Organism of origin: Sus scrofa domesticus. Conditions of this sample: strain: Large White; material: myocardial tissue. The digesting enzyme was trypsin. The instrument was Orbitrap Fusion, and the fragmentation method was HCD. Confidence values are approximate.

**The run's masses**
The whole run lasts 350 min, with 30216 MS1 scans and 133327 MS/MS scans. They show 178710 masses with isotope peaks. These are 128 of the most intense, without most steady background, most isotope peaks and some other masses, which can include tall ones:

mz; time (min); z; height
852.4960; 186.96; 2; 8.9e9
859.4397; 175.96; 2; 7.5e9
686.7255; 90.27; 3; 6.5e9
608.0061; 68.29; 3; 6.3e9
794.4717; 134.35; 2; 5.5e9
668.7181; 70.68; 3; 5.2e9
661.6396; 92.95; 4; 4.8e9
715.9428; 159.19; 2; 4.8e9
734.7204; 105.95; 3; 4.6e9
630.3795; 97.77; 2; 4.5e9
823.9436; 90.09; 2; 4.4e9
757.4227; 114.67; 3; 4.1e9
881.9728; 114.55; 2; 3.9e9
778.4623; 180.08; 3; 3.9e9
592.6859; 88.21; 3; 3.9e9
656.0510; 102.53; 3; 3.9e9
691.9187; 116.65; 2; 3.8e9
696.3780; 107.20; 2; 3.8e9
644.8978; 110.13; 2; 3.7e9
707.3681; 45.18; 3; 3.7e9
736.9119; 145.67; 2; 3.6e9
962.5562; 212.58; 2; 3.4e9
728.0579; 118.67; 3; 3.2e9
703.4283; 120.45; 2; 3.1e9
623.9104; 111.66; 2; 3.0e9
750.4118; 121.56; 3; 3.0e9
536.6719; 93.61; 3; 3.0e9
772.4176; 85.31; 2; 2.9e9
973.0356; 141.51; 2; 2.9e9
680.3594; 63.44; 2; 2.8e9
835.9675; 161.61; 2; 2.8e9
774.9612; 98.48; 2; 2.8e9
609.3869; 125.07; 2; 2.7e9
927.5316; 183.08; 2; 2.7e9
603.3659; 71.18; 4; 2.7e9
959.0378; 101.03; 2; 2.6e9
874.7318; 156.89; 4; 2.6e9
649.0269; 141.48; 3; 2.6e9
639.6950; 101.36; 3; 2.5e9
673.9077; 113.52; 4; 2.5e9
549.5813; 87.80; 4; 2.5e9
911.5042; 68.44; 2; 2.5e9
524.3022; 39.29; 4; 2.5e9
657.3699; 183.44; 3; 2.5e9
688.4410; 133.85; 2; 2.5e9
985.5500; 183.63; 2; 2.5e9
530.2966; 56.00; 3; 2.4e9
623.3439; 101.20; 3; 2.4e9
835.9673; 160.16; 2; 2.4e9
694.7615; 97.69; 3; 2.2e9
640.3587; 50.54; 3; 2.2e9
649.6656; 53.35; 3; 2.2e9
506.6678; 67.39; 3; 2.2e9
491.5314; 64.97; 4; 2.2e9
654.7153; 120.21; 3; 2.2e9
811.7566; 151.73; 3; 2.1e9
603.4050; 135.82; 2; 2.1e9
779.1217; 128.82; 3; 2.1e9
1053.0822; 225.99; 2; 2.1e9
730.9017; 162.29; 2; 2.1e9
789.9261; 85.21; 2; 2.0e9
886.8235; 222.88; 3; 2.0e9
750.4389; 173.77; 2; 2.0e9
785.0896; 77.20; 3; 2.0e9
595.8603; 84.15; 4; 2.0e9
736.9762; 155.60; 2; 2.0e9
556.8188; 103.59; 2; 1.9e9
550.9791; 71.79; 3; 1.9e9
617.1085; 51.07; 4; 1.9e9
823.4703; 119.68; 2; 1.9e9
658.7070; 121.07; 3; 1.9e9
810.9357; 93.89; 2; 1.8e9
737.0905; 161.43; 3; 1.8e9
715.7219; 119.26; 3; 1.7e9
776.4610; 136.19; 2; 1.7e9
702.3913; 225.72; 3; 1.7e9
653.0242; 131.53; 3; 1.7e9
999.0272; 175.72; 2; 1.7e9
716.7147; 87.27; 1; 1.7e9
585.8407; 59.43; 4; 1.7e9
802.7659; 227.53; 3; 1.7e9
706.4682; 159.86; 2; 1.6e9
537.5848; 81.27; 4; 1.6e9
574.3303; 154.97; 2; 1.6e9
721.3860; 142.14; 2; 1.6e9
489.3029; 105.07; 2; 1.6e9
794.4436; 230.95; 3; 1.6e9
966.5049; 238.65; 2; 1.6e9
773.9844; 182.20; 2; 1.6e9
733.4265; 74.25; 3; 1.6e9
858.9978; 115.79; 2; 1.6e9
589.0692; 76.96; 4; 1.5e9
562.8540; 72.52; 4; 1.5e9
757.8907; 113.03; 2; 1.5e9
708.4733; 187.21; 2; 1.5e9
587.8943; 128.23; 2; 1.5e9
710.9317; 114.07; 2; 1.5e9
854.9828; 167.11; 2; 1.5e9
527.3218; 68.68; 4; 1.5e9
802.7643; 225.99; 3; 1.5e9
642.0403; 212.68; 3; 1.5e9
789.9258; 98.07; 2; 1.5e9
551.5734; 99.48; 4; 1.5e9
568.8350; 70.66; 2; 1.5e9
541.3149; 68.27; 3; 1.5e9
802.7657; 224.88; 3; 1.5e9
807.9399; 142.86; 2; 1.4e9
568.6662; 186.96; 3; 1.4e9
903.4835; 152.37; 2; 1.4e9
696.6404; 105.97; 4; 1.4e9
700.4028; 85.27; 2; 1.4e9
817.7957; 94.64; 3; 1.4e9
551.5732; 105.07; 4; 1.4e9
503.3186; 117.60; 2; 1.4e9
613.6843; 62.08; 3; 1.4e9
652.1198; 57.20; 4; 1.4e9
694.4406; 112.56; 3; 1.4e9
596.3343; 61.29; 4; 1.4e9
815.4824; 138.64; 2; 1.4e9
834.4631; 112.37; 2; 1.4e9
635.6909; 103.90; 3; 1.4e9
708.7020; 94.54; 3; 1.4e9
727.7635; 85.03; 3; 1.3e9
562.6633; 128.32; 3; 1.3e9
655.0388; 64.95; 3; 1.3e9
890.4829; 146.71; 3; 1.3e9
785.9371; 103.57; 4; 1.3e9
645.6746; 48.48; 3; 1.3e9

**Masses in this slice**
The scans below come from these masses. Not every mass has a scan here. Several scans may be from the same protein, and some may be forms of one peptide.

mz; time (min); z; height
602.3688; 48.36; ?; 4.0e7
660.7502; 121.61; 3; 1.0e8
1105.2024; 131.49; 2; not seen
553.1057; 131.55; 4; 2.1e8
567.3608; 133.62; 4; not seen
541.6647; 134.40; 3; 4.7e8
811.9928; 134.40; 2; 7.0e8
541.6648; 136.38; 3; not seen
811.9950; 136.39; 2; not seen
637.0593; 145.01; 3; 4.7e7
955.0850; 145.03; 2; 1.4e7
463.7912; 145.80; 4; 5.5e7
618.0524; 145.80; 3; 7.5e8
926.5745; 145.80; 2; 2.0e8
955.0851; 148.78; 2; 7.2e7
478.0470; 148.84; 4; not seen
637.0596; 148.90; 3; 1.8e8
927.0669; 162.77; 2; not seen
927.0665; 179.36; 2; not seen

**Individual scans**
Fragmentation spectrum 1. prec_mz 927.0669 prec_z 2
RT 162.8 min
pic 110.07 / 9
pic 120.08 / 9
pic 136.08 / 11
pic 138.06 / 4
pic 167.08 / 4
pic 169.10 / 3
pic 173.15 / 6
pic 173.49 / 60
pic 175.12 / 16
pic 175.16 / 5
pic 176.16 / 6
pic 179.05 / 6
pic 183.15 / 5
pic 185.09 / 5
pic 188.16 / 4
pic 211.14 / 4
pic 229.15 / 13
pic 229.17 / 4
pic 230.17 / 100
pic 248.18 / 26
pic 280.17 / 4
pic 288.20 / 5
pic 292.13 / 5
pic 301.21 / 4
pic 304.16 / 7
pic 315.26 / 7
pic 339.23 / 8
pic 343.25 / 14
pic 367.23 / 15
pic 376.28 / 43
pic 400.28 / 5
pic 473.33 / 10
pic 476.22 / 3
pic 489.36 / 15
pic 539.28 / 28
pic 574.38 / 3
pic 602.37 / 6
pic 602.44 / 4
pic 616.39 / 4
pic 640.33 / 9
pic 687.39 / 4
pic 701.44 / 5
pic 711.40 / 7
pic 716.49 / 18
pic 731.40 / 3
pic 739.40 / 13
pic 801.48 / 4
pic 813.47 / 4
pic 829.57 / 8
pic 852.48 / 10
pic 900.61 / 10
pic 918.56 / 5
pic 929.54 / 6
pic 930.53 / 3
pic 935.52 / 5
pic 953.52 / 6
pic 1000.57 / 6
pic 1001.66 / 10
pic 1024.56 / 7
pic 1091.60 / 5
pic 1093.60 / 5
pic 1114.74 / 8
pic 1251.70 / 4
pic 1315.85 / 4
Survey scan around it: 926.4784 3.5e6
What each peak is:
110.07  imm H
230.17  intact tag
339.23  a1
367.23  b1
376.28  y1
489.36  y2
539.28  b3
602.44  y3
640.33  b4
711.40  a5
716.49  y5
739.40  b5
829.57  y6
852.48  b6
900.61  y7
918.56  precursor-17(2+)
935.52  b7-18
953.52  b7
1001.66  y8
1024.56  b8
1114.74  y9
1251.70  b11
Top candidate: (+229.16)-HGN(+0.98)TVLTALGGILK(+229.16)
P(correct): 98%
Alternative assignments: -
Protein: Myoglobin (MB, P02189)

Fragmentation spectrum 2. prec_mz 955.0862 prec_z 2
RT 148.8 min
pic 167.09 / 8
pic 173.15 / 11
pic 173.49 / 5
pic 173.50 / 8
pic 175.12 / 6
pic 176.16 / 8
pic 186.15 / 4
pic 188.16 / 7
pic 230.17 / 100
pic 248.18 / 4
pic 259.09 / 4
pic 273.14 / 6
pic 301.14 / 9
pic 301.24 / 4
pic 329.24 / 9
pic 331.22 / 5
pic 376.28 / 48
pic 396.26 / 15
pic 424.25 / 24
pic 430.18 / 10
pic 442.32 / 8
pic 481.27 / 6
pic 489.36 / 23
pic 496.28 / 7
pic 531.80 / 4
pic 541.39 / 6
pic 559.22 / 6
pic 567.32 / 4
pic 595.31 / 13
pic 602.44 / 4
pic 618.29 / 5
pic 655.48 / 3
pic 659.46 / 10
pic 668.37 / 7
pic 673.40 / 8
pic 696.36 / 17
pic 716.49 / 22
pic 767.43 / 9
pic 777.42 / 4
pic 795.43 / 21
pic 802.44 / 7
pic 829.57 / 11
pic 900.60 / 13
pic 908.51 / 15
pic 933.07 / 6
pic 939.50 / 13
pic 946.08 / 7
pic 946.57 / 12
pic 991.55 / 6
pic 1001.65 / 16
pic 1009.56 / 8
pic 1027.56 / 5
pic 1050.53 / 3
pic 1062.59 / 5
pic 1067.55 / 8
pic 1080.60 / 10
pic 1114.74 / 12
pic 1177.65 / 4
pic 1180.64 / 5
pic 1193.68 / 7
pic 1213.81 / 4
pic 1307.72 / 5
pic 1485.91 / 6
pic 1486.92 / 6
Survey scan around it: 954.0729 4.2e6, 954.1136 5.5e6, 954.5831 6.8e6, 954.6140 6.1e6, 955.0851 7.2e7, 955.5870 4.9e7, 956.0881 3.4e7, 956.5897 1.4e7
Compared with scan 1, the neutral mass is about 56.04 Da heavier. The peaks in common include that scan's y1, y2, y3, y5, y6, y7, y8 and y9. Shifted by that mass: that scan's b3 to 595.31, b4 to 696.36, b5 to 795.43, b6 to 908.51, b7 to 1009.56.
What each peak is:
230.17  intact tag
376.28  y1
396.26  a1
424.25  b1
481.27  b2
489.36  y2
496.28  b7-18(2+)
531.80  b8-18(2+)
567.32  a3
595.31  b3
602.44  y3
659.46  y4
668.37  a4
696.36  b4
716.49  y5
767.43  a5
777.42  b5-18
795.43  b5
829.57  y6
900.60  y7
908.51  b6
946.08  precursor-18(2+)
946.57  precursor-17(2+)
991.55  b7-18
1001.65  y8
1009.56  b7
1062.59  b8-18
1080.60  b8
1114.74  y9
1193.68  b9
1213.81  y10
1307.72  b11
1485.91  y13
1486.92  y13 13C
Top candidate: (+229.16)-H(+57.02)GNTVLTALGGILK(+229.16)
P(correct): 90%
Alternative assignments: -
Protein: Myoglobin (MB, P02189)

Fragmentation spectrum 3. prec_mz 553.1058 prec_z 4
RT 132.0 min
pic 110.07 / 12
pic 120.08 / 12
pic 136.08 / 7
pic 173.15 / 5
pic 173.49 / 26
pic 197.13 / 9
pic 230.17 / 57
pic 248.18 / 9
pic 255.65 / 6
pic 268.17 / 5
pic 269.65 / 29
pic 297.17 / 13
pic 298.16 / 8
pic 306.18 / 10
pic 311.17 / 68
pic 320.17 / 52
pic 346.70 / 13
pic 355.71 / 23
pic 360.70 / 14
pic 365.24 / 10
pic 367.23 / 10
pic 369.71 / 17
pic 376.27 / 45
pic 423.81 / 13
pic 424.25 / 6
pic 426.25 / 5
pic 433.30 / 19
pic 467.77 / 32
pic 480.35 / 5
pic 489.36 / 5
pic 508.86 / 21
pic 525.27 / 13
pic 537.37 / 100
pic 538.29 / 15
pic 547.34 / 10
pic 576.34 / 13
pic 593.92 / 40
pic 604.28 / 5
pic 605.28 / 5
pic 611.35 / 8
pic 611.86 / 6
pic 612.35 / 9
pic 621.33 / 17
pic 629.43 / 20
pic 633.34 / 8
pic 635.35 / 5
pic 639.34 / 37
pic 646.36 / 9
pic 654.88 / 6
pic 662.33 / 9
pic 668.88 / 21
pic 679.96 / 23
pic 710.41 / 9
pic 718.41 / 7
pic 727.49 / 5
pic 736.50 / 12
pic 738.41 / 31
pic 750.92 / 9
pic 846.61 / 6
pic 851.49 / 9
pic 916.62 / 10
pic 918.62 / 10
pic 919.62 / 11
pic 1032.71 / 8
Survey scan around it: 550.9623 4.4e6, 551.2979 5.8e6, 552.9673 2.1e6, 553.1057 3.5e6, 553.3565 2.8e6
What each peak is:
110.07  imm H
230.17  intact tag
269.65  b3(2+)
311.17  b4-18(2+)
320.17  b4(2+)
360.70  b5-18(2+)
367.23  b1
369.71  b5(2+)
376.27  y1
423.81  y3(2+)
424.25  b2
426.25  b6(2+)
467.77  b7-18(2+)
480.35  y4(2+)
508.86  y5(2+)
537.37  y6(2+)
538.29  b3
593.92  y7(2+)
611.35  a4
621.33  b4-18
629.43  y8(2+)
639.34  b4
679.96  y9(2+)
710.41  a5
727.49  y10-18(2+)
736.50  y10(2+)
738.41  b5
846.61  y3
851.49  b6
Top candidate: (+229.16)-HGNTVLTALGGILK(+229.16)K(+229.16)
P(correct): 98%
Alternative assignments: -
Protein: Myoglobin (MB, P02189)

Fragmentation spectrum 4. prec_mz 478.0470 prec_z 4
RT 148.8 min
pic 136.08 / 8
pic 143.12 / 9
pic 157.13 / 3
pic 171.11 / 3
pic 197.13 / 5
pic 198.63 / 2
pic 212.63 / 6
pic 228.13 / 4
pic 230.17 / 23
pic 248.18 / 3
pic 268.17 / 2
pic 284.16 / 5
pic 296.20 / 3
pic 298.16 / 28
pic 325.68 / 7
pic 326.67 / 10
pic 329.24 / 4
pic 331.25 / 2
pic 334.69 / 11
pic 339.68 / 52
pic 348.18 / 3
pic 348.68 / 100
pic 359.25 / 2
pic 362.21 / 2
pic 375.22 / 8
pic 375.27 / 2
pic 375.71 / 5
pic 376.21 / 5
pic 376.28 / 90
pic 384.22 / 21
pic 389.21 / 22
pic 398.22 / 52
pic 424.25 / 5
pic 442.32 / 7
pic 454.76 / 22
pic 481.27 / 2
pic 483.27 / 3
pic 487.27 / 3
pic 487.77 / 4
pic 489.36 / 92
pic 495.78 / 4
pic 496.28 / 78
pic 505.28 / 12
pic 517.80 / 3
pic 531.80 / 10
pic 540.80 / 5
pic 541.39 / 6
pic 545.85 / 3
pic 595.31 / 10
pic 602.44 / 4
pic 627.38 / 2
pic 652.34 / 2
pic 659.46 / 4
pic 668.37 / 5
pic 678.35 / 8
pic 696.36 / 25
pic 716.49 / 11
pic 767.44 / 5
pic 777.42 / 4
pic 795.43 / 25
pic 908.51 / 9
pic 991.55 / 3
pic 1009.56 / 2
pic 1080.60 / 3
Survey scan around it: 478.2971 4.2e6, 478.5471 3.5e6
The same neutral mass as scan 2, in a different charge state and at about the same time. The peaks in common include that scan's b6, b7, b8, y1, y2, y3, y4 and y5.
What each peak is:
143.12  int. LG-28
171.11  int. LG
212.63  b1(2+)
228.13  int. LGG
230.17  intact tag
298.16  b3(2+)
339.68  b4-18(2+)
348.68  b4(2+)
359.25  y1-17
376.28  y1
389.21  b5-18(2+)
398.22  b5(2+)
424.25  b1
454.76  b6(2+)
481.27  b2
489.36  y2
496.28  b7-18(2+)
505.28  b7(2+)
531.80  b8-18(2+)
540.80  b8(2+)
595.31  b3
602.44  y3
659.46  y4
668.37  a4
678.35  b4-18
696.36  b4
716.49  y5
767.44  a5
777.42  b5-18
795.43  b5
908.51  b6
991.55  b7-18
1009.56  b7
1080.60  b8
Top candidate: (+229.16)-H(+57.02)GNTVLTALGGILK(+229.16)
P(correct): 90%
Alternative assignments: -
Protein: Myoglobin (MB, P02189)

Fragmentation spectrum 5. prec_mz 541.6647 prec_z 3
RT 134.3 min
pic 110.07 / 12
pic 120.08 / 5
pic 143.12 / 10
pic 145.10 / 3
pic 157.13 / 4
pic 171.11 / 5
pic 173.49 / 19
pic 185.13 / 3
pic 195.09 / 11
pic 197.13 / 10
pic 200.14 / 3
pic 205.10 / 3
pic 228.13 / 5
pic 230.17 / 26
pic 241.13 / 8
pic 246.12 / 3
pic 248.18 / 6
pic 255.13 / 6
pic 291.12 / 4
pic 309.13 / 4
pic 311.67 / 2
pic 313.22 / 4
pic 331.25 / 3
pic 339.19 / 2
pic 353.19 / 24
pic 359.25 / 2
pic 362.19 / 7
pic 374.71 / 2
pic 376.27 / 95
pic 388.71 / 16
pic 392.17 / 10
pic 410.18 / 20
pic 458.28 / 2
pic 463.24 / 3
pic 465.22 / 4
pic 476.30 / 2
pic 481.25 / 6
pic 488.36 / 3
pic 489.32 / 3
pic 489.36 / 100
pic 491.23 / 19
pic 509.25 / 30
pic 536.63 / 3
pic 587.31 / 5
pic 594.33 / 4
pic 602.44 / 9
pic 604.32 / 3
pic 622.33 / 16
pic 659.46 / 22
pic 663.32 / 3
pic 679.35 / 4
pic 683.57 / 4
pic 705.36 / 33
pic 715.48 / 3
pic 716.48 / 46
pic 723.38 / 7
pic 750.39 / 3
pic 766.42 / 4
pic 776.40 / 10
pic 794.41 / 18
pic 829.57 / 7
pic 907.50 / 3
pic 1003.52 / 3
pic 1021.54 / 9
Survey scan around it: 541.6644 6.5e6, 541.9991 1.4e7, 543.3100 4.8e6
Against scan 2, the neutral mass is about 286.19 Da lighter. Shared peaks include scan 2's y1, y2, y3, y4, y5 and y6. Moved by the same mass: that scan's b2 to 195.09, b3 to 309.13, b4 to 410.18, b5 to 509.25, b6 to 622.33.
What each peak is:
110.07  imm H
143.12  int. LG-28
157.13  int. AL-28
171.11  int. LG
185.13  int. AL
195.09  b2
228.13  int. LGG
230.17  intact tag
246.12  b5-18(2+)
255.13  b5(2+)
291.12  b3-18
309.13  b3
311.67  b6(2+)
353.19  b7-18(2+)
359.25  y1-17
362.19  b7(2+)
376.27  y1
388.71  b8-18(2+)
392.17  b4-18
410.18  b4
481.25  a5
489.36  y2
491.23  b5-18
509.25  b5
594.33  a6
602.44  y3
604.32  b6-18
622.33  b6
659.46  y4
705.36  b7-18
716.48  y5
723.38  b7
766.42  a8
776.40  b8-18
794.41  b8
829.57  y6
907.50  b9
1003.52  b11-18
1021.54  b11
Top candidate: HGNTVLTALGGILK(+229.16)
P(correct): 99%
Alternative assignments: -
Protein: Myoglobin (MB, P02189)

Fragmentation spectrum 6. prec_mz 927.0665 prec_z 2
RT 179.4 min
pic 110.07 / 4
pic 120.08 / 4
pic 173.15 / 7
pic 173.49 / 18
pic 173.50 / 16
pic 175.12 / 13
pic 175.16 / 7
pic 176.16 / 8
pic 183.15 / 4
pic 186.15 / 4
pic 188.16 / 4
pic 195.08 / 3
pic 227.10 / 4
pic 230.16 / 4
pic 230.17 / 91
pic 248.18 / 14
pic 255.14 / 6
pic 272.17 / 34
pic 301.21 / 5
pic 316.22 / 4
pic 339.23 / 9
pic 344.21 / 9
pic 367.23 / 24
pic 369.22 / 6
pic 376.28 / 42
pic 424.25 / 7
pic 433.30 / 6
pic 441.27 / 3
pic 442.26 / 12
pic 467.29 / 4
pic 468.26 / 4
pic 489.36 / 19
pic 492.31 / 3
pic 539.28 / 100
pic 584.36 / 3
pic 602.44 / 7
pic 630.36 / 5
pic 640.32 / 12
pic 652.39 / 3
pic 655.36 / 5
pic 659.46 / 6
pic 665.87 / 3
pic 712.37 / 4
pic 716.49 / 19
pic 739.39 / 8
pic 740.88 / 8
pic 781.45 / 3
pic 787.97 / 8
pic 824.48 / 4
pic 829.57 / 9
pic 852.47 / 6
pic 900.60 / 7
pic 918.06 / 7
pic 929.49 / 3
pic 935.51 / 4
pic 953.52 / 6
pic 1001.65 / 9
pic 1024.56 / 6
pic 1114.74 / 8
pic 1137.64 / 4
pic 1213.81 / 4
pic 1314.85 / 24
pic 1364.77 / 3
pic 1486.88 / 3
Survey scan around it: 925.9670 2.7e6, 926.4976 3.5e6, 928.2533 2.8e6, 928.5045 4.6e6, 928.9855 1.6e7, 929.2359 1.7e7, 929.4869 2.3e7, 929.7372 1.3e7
The same precursor as scan 1, but 17 min later. The peaks in common include scan 1's y1, y2, y3, y5, y6, y7, y8 and y9.
What each peak is:
110.07  imm H
230.17  intact tag
339.23  a1
367.23  b1
376.28  y1
424.25  b2
468.26  b7-18(2+)
489.36  y2
539.28  b3
602.44  y3
640.32  b4
659.46  y4
716.49  y5
739.39  b5
824.48  a6
829.57  y6
852.47  b6
900.60  y7
918.06  precursor-18(2+)
935.51  b7-18
953.52  b7
1001.65  y8
1024.56  b8
1114.74  y9
1137.64  b9
1213.81  y10
1314.85  y11
1364.77  b12
Top candidate: (+229.16)-HGN(+0.98)TVLTALGGILK(+229.16)
P(correct): 99%
Alternative assignments: -
Protein: Myoglobin (MB, P02189)

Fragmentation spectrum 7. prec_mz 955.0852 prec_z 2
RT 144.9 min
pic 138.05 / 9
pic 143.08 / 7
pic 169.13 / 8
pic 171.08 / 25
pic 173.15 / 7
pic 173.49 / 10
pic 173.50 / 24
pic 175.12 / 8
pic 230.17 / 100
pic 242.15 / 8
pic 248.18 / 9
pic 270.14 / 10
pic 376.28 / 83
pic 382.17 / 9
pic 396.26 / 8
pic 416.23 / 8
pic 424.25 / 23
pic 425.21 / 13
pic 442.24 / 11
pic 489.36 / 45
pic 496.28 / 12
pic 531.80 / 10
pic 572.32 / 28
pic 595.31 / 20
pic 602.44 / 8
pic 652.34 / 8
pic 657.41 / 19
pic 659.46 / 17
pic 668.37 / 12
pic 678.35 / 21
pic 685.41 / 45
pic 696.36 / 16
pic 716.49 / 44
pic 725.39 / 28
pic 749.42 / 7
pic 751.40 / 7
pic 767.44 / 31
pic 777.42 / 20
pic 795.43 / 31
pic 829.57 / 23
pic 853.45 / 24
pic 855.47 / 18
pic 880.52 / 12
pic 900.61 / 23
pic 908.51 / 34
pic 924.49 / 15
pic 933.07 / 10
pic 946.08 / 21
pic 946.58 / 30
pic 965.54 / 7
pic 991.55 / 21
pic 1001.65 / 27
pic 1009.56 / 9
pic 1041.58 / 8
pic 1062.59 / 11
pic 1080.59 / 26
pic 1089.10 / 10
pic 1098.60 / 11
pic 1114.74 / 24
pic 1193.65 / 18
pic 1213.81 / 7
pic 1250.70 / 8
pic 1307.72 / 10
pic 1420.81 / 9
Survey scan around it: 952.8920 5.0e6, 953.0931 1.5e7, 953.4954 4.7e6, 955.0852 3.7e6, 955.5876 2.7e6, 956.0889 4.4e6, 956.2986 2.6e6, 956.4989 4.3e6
The same precursor as scan 2, but 4 min earlier. Recurring here: scan 2's y3, y4, y5, y6, y7, y8, y9 and y10.
What each peak is:
230.17  intact tag
242.15  int. ALG
376.28  y1
396.26  a1
424.25  b1
489.36  y2
496.28  b7-18(2+)
531.80  b8-18(2+)
595.31  b3
602.44  y3
659.46  y4
668.37  a4
678.35  b4-18
696.36  b4
716.49  y5
767.44  a5
777.42  b5-18
795.43  b5
829.57  y6
880.52  a6
900.61  y7
908.51  b6
946.08  precursor-18(2+)
946.58  precursor-17(2+)
991.55  b7-18
1001.65  y8
1009.56  b7
1062.59  b8-18
1080.59  b8
1114.74  y9
1213.81  y10
1250.70  b10
1307.72  b11
1420.81  b12
Top candidate: (+229.16)-H(+57.02)GNTVLTALGGILK(+229.16)
P(correct): 75%
Alternative assignments: -
Protein: Myoglobin (MB, P02189), if the peptide is right

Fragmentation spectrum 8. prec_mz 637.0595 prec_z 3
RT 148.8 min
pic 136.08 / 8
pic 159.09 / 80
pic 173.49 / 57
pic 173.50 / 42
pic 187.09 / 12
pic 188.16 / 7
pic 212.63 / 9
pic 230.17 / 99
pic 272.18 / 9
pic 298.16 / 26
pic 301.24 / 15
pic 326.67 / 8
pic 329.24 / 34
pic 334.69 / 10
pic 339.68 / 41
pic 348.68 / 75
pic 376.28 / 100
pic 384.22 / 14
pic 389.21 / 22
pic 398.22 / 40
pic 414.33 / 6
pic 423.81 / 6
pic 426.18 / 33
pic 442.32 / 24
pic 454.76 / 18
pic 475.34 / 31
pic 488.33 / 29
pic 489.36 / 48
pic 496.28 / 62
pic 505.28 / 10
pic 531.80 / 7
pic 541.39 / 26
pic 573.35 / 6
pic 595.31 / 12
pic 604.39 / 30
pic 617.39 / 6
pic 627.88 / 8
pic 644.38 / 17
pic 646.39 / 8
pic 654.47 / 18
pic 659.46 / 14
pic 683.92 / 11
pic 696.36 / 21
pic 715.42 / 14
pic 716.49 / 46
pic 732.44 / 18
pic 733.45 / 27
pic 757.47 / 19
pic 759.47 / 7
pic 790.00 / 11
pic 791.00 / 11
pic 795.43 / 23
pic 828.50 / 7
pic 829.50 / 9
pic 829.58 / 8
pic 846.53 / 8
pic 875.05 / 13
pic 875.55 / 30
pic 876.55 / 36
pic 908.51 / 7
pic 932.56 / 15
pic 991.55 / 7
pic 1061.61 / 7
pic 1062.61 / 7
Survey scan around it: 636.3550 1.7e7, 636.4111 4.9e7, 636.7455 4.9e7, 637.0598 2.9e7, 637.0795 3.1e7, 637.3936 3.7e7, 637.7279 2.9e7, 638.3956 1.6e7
The same neutral mass as scan 2, at another charge and at about the same time. The peaks in common include that scan's b3, b4, b5, b6, y1, y2, y4 and y5.
What each peak is:
212.63  b1(2+)
230.17  intact tag
298.16  b3(2+)
339.68  b4-18(2+)
348.68  b4(2+)
376.28  y1
389.21  b5-18(2+)
398.22  b5(2+)
454.76  b6(2+)
489.36  y2
496.28  b7-18(2+)
505.28  b7(2+)
531.80  b8-18(2+)
595.31  b3
659.46  y4
696.36  b4
716.49  y5
795.43  b5
908.51  b6
991.55  b7-18
Top candidate: (+229.16)-H(+57.02)GNTVLTALGGILK(+229.16)
P(correct): 70%
Alternative assignments: -
Protein: Myoglobin (MB, P02189), if the peptide is right

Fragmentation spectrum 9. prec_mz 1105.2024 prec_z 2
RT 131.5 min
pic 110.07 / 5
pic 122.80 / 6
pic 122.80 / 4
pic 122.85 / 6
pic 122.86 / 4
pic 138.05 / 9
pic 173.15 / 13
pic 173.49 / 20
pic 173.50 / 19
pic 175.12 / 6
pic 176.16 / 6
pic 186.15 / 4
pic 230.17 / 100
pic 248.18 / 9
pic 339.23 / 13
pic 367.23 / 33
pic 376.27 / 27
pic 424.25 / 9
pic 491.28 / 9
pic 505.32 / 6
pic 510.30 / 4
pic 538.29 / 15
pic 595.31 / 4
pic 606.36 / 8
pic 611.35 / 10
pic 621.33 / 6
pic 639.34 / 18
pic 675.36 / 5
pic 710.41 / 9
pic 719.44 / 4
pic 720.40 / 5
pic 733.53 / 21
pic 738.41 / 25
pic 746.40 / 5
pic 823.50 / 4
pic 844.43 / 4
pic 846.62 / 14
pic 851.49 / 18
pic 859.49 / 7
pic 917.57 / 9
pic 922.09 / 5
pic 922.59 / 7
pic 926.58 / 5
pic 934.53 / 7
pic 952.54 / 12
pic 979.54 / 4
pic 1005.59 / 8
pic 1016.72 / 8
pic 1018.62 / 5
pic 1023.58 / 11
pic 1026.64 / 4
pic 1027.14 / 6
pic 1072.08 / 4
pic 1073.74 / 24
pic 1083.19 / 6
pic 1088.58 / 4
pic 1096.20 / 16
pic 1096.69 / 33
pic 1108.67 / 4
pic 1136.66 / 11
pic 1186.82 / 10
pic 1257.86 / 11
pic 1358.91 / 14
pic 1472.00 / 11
Same neutral mass as scan 3, at another charge. Recurring here: scan 3's b1, b2, b3, b4, b5, b6, y1 and y3.
What each peak is:
110.07  imm H
230.17  intact tag
339.23  a1
367.23  b1
376.27  y1
424.25  b2
510.30  a3
538.29  b3
611.35  a4
621.33  b4-18
639.34  b4
710.41  a5
720.40  b5-18
733.53  y2
738.41  b5
823.50  a6
846.62  y3
851.49  b6
917.57  b14(2+)
922.09  y14(2+)
922.59  y14(2+) 13C
934.53  b7-18
952.54  b7
1016.72  y5
1023.58  b8
1073.74  y6
1096.20  precursor-18(2+)
1096.69  precursor-17(2+)
1108.67  a9
1136.66  b9
1186.82  y7
1257.86  y8
1358.91  y9
1472.00  y10
Top candidate: (+229.16)-HGNTVLTALGGILK(+229.16)K(+229.16)
P(correct): 99%
Alternative assignments: -
Protein: Myoglobin (MB, P02189)

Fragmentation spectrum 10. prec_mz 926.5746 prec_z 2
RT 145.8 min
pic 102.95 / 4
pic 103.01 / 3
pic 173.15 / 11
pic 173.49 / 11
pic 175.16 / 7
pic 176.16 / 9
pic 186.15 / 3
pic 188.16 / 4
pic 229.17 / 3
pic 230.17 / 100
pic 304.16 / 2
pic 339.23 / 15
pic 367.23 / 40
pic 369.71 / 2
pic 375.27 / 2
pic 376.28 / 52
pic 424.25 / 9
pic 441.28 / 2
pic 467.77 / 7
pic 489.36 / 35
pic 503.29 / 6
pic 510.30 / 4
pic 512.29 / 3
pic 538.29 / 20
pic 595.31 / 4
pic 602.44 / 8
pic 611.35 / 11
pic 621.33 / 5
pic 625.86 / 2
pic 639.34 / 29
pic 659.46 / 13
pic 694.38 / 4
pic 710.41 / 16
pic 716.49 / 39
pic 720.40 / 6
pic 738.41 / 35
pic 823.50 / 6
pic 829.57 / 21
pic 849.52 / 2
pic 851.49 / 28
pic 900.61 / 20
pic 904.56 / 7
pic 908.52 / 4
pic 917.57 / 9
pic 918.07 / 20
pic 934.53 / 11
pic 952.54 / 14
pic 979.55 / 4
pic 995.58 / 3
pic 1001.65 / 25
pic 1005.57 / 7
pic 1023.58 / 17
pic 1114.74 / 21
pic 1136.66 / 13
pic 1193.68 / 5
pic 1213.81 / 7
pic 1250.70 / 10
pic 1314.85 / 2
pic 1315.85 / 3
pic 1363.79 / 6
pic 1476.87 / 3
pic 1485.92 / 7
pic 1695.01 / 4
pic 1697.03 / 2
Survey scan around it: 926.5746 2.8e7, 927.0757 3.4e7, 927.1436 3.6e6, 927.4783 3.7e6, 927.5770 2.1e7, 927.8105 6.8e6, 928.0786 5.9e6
Relative to scan 2, this peptide measures about 57.02 Da lighter. Shared peaks include that scan's y4, y5, y6, y7, y8, y9, y10 and y13. Moved by the same mass: scan 2's b1 to 367.23, b2 to 424.25, b3 to 538.29, b4 to 639.34, b5 to 738.41.
What each peak is:
230.17  intact tag
339.23  a1
367.23  b1
376.28  y1
424.25  b2
467.77  b7-18(2+)
489.36  y2
503.29  b8-18(2+)
510.30  a3
512.29  b8(2+)
538.29  b3
602.44  y3
611.35  a4
621.33  b4-18
625.86  b11(2+)
639.34  b4
659.46  y4
710.41  a5
716.49  y5
720.40  b5-18
738.41  b5
823.50  a6
829.57  y6
851.49  b6
900.61  y7
917.57  precursor-18(2+)
918.07  precursor-17(2+)
934.53  b7-18
952.54  b7
995.58  a8
1001.65  y8
1005.57  b8-18
1023.58  b8
1114.74  y9
1136.66  b9
1193.68  b10
1213.81  y10
1250.70  b11
1314.85  y11
1315.85  y11 13C
1363.79  b12
1476.87  b13
1485.92  y13
Top candidate: (+229.16)-HGNTVLTALGGILK(+229.16)
P(correct): 99%
Alternative assignments: -
Protein: Myoglobin (MB, P02189)

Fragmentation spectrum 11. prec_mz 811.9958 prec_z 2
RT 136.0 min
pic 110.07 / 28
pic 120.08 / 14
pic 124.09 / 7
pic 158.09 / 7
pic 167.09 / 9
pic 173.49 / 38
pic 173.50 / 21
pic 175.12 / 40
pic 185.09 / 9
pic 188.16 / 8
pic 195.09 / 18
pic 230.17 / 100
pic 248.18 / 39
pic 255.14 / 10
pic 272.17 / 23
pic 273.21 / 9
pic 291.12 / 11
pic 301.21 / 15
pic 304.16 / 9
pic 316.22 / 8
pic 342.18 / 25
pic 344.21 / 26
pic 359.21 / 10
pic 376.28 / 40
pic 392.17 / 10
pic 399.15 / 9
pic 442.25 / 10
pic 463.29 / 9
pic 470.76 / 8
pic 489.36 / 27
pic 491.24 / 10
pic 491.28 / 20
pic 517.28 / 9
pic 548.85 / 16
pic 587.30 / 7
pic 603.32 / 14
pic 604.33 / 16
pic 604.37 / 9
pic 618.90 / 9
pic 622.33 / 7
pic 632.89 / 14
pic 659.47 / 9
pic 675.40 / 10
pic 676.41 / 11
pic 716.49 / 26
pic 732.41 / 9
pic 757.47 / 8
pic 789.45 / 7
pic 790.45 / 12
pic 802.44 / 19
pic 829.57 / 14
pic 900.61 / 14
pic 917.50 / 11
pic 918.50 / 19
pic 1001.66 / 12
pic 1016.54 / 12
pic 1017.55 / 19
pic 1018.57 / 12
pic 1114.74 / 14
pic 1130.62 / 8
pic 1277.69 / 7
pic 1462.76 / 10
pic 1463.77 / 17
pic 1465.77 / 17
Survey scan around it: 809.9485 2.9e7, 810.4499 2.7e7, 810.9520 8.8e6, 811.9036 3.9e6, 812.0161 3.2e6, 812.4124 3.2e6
The same neutral mass as scan 5, at another charge, but 2 min later. The peaks in common include that scan's b2, b6, y1, y2, y4, y5 and y6.
What each peak is:
110.07  imm H
167.09  a2
195.09  b2
230.17  intact tag
291.12  b3-18
376.28  y1
392.17  b4-18
489.36  y2
491.24  b5-18
604.33  b6-18
622.33  b6
659.47  y4
716.49  y5
829.57  y6
900.61  y7
1001.66  y8
1114.74  y9
Top candidate: HGNTVLTALGGILK(+229.16)
P(correct): 99%
Alternative assignments: -
Protein: Myoglobin (MB, P02189)

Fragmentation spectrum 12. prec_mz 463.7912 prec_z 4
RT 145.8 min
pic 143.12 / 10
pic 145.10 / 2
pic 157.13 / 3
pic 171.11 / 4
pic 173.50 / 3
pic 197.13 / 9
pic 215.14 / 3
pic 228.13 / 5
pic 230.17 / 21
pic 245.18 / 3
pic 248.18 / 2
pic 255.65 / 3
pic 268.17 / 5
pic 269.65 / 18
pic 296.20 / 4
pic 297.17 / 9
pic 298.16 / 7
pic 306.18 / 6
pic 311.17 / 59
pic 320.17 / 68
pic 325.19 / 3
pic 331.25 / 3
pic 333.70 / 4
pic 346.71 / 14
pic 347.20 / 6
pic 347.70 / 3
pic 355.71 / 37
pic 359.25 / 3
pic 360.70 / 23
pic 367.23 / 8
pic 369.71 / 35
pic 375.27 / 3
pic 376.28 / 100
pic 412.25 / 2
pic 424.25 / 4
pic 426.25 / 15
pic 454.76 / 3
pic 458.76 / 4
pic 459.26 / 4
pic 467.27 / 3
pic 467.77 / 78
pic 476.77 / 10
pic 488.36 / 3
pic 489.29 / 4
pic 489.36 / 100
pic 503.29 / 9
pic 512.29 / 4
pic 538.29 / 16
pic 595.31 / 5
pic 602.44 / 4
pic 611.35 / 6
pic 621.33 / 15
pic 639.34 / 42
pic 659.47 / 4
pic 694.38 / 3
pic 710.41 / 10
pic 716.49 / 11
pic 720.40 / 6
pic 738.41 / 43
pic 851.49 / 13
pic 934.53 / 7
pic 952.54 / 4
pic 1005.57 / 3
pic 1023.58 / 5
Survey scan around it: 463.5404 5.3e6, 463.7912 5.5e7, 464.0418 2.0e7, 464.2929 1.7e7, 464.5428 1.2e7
The same neutral mass as scan 10, in a different charge state and at about the same time. The peaks in common include scan 10's b7, b8, b8(2+), y1, y2, y3, y4 and y5.
What each peak is:
143.12  int. LG-28
171.11  int. LG
197.13  int. LT-18
215.14  int. LT
228.13  int. LGG
230.17  intact tag
245.18  y2(2+)
269.65  b3(2+)
311.17  b4-18(2+)
320.17  b4(2+)
359.25  y1-17
360.70  b5-18(2+)
367.23  b1
369.71  b5(2+)
376.28  y1
424.25  b2
426.25  b6(2+)
467.77  b7-18(2+)
476.77  b7(2+)
489.36  y2
503.29  b8-18(2+)
512.29  b8(2+)
538.29  b3
602.44  y3
611.35  a4
621.33  b4-18
639.34  b4
659.47  y4
710.41  a5
716.49  y5
720.40  b5-18
738.41  b5
851.49  b6
934.53  b7-18
952.54  b7
1005.57  b8-18
1023.58  b8
Top candidate: (+229.16)-HGNTVLTALGGILK(+229.16)
P(correct): 99%
Alternative assignments: -
Protein: Myoglobin (MB, P02189)

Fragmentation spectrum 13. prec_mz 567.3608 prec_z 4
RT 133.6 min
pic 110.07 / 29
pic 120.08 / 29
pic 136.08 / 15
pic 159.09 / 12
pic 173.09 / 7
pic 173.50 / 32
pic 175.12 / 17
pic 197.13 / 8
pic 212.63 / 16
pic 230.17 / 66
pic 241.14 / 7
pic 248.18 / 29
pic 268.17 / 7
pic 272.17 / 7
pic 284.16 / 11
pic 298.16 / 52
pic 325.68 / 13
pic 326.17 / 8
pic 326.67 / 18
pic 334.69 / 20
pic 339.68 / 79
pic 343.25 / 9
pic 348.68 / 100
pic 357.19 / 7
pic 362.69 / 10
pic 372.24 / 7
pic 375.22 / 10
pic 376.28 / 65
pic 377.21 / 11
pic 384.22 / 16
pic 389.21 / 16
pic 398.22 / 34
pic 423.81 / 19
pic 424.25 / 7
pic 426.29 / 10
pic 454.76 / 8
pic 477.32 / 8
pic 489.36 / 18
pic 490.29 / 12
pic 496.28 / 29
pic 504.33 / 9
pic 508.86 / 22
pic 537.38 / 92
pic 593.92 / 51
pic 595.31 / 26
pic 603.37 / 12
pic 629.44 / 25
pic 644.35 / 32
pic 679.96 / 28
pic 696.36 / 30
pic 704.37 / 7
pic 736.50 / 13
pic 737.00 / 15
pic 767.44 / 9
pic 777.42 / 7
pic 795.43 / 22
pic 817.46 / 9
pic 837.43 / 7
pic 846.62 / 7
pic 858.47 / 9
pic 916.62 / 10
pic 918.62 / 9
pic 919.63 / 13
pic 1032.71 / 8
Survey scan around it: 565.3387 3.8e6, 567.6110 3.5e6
Compared with scan 3, the neutral mass is about 57.02 Da heavier. Recurring here: that scan's y3, y3(2+), y5(2+), y6(2+), y7(2+), y8(2+), y9(2+) and y10(2+). Shifted by that mass, divided by the ion's charge: that scan's b1 to 424.25, b3 to 595.31, b3(2+) to 298.16, b4 to 696.36, b4(2+) to 348.68.
What each peak is:
110.07  imm H
173.09  int. TA
212.63  b1(2+)
230.17  intact tag
241.14  b2(2+)
298.16  b3(2+)
339.68  b4-18(2+)
348.68  b4(2+)
376.28  y1
389.21  b5-18(2+)
398.22  b5(2+)
423.81  y3(2+)
424.25  b1
454.76  b6(2+)
496.28  b7-18(2+)
508.86  y5(2+)
537.38  y6(2+)
593.92  y7(2+)
595.31  b3
629.44  y8(2+)
679.96  y9(2+)
696.36  b4
736.50  y10(2+)
737.00  y10(2+) 13C
767.44  a5
777.42  b5-18
795.43  b5
846.62  y3
Top candidate: (+229.16)-H(+57.02)GNTVLTALGGILK(+229.16)K(+229.16)
P(correct): 90%
Alternative assignments: -
Protein: Myoglobin (MB, P02189)

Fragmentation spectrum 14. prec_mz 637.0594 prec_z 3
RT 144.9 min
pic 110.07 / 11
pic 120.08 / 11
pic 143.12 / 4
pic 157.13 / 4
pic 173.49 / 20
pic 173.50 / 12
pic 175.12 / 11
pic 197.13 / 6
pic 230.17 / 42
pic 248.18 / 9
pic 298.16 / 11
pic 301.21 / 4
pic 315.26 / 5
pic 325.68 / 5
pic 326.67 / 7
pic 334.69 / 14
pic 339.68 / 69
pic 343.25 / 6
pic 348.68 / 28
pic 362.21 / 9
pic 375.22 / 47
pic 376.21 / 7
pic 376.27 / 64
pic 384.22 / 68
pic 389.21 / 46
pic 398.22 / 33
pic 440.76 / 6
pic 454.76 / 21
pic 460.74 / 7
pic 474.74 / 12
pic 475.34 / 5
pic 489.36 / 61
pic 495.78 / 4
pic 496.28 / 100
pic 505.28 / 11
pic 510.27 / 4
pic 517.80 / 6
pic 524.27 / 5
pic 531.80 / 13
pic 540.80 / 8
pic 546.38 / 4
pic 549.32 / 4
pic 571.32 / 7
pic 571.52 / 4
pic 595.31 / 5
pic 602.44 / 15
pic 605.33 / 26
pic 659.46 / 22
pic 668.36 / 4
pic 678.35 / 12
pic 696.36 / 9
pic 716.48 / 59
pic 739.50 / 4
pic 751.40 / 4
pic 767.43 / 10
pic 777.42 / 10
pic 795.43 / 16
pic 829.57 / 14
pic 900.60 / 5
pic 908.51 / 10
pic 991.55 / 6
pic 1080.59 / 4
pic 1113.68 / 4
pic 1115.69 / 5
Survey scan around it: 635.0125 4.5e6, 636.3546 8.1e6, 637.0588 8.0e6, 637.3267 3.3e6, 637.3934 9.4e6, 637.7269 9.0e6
The same neutral mass as scan 2, at another charge, but 4 min earlier. Shared peaks include that scan's b8, y1, y2, y3, y4, y5, y6 and y7.
What each peak is:
110.07  imm H
230.17  intact tag
298.16  b3(2+)
339.68  b4-18(2+)
348.68  b4(2+)
376.27  y1
389.21  b5-18(2+)
398.22  b5(2+)
454.76  b6(2+)
489.36  y2
496.28  b7-18(2+)
505.28  b7(2+)
531.80  b8-18(2+)
540.80  b8(2+)
595.31  b3
602.44  y3
659.46  y4
668.36  a4
678.35  b4-18
696.36  b4
716.48  y5
767.43  a5
777.42  b5-18
795.43  b5
829.57  y6
900.60  y7
908.51  b6
991.55  b7-18
1080.59  b8
Top candidate: (+229.16)-H(+57.02)GNTVLTALGGILK(+229.16)
P(correct): 70%
Alternative assignments: -
Protein: Myoglobin (MB, P02189), if the peptide is right

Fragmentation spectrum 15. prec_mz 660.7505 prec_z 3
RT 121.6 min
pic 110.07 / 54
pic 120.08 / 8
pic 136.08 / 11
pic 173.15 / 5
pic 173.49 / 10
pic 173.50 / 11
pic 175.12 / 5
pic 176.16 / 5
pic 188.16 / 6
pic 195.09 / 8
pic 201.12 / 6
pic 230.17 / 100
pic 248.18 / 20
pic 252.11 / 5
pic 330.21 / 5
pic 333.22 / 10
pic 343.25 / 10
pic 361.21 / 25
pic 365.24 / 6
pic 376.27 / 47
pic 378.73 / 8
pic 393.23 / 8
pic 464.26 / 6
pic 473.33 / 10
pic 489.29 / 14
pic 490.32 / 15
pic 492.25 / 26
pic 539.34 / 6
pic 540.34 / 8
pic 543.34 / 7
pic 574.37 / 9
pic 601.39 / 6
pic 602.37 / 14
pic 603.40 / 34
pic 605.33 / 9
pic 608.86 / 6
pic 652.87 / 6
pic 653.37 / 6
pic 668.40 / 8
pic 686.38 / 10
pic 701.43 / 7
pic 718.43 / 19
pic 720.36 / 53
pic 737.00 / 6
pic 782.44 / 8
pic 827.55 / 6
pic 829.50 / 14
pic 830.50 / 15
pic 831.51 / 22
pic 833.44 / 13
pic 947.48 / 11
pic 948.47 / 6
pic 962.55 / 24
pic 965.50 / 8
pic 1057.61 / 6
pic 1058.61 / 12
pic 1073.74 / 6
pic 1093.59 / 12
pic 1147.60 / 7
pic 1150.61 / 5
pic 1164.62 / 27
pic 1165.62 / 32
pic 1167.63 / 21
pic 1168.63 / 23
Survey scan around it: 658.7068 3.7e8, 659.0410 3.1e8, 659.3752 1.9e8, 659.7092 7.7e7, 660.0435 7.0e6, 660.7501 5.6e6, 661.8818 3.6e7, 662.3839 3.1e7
What each peak is:
110.07  imm H
195.09  b2
230.17  intact tag
376.27  y1
827.55  y12-18(2+)
947.48  b10-17
1073.74  y6
Top candidate: HGNTVLTALGGILK(+229.16)K(+229.16)
P(correct): 40%
Alternative assignments: -
Protein: Myoglobin (MB, P02189), if the peptide is right

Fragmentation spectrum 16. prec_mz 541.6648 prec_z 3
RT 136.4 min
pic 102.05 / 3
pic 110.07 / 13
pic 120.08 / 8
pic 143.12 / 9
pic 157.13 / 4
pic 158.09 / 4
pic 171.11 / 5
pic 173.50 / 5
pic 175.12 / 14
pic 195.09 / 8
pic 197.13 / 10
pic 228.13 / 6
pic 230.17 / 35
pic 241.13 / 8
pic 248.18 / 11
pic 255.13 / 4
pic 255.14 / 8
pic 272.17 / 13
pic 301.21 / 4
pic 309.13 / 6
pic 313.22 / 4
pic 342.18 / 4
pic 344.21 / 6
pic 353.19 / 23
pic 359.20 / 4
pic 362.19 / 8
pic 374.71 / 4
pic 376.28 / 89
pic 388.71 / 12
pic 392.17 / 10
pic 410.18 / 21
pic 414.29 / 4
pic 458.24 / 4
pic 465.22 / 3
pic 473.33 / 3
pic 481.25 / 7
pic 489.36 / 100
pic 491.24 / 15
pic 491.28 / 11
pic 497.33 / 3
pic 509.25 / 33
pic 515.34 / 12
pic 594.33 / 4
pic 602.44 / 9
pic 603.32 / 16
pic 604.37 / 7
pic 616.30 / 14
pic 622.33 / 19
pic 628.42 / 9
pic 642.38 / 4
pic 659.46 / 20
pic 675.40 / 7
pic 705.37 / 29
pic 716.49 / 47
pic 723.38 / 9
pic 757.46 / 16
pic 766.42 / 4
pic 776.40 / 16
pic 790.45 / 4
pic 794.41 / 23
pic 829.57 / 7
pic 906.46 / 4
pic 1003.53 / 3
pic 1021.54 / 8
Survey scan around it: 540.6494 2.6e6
The same precursor as scan 5, but 2 min later. Recurring here: scan 5's b8, b11, y1, y2, y3, y4, y5 and y6.
What each peak is:
110.07  imm H
143.12  int. LG-28
171.11  int. LG
195.09  b2
228.13  int. LGG
230.17  intact tag
255.13  b5(2+)
309.13  b3
353.19  b7-18(2+)
362.19  b7(2+)
376.28  y1
388.71  b8-18(2+)
392.17  b4-18
410.18  b4
481.25  a5
489.36  y2
491.24  b5-18
509.25  b5
594.33  a6
602.44  y3
622.33  b6
659.46  y4
705.37  b7-18
716.49  y5
723.38  b7
766.42  a8
776.40  b8-18
794.41  b8
829.57  y6
1003.53  b11-18
1021.54  b11
Top candidate: HGNTVLTALGGILK(+229.16)
P(correct): 99%
Alternative assignments: -
Protein: Myoglobin (MB, P02189)

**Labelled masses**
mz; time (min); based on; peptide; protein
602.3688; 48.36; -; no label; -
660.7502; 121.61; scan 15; HGNTVLTALGGILK(+229.16)K(+229.16) (only a guess); MB, if the peptide is right
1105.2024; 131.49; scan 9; (+229.16)-HGNTVLTALGGILK(+229.16)K(+229.16); MB
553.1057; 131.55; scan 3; (+229.16)-HGNTVLTALGGILK(+229.16)K(+229.16); MB
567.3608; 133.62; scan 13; (+229.16)-H(+57.02)GNTVLTALGGILK(+229.16)K(+229.16); MB
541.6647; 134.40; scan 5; HGNTVLTALGGILK(+229.16); MB
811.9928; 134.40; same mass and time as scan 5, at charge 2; HGNTVLTALGGILK(+229.16); MB
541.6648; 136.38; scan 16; HGNTVLTALGGILK(+229.16); MB
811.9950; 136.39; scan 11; HGNTVLTALGGILK(+229.16); MB
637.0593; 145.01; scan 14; (+229.16)-H(+57.02)GNTVLTALGGILK(+229.16) (uncertain); MB, if the peptide is right
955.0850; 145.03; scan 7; (+229.16)-H(+57.02)GNTVLTALGGILK(+229.16) (uncertain); MB, if the peptide is right
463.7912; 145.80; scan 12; (+229.16)-HGNTVLTALGGILK(+229.16); MB
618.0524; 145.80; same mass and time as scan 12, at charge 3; (+229.16)-HGNTVLTALGGILK(+229.16); MB
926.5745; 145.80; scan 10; (+229.16)-HGNTVLTALGGILK(+229.16); MB
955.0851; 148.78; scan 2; (+229.16)-H(+57.02)GNTVLTALGGILK(+229.16); MB
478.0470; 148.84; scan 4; (+229.16)-H(+57.02)GNTVLTALGGILK(+229.16); MB
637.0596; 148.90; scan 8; (+229.16)-H(+57.02)GNTVLTALGGILK(+229.16) (uncertain); MB, if the peptide is right
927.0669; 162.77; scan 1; (+229.16)-HGN(+0.98)TVLTALGGILK(+229.16); MB
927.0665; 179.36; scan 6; (+229.16)-HGN(+0.98)TVLTALGGILK(+229.16); MB

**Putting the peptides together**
- Scans 1, 2, 3, 4, 5, 6, 9, 10, 11, 12, 13 and 16: 2 peptides of Myoglobin (MB, P02189). These scans cover residues 65-79 of its 154 residues. Scans 7, 8, 14 and 15 may belong here too.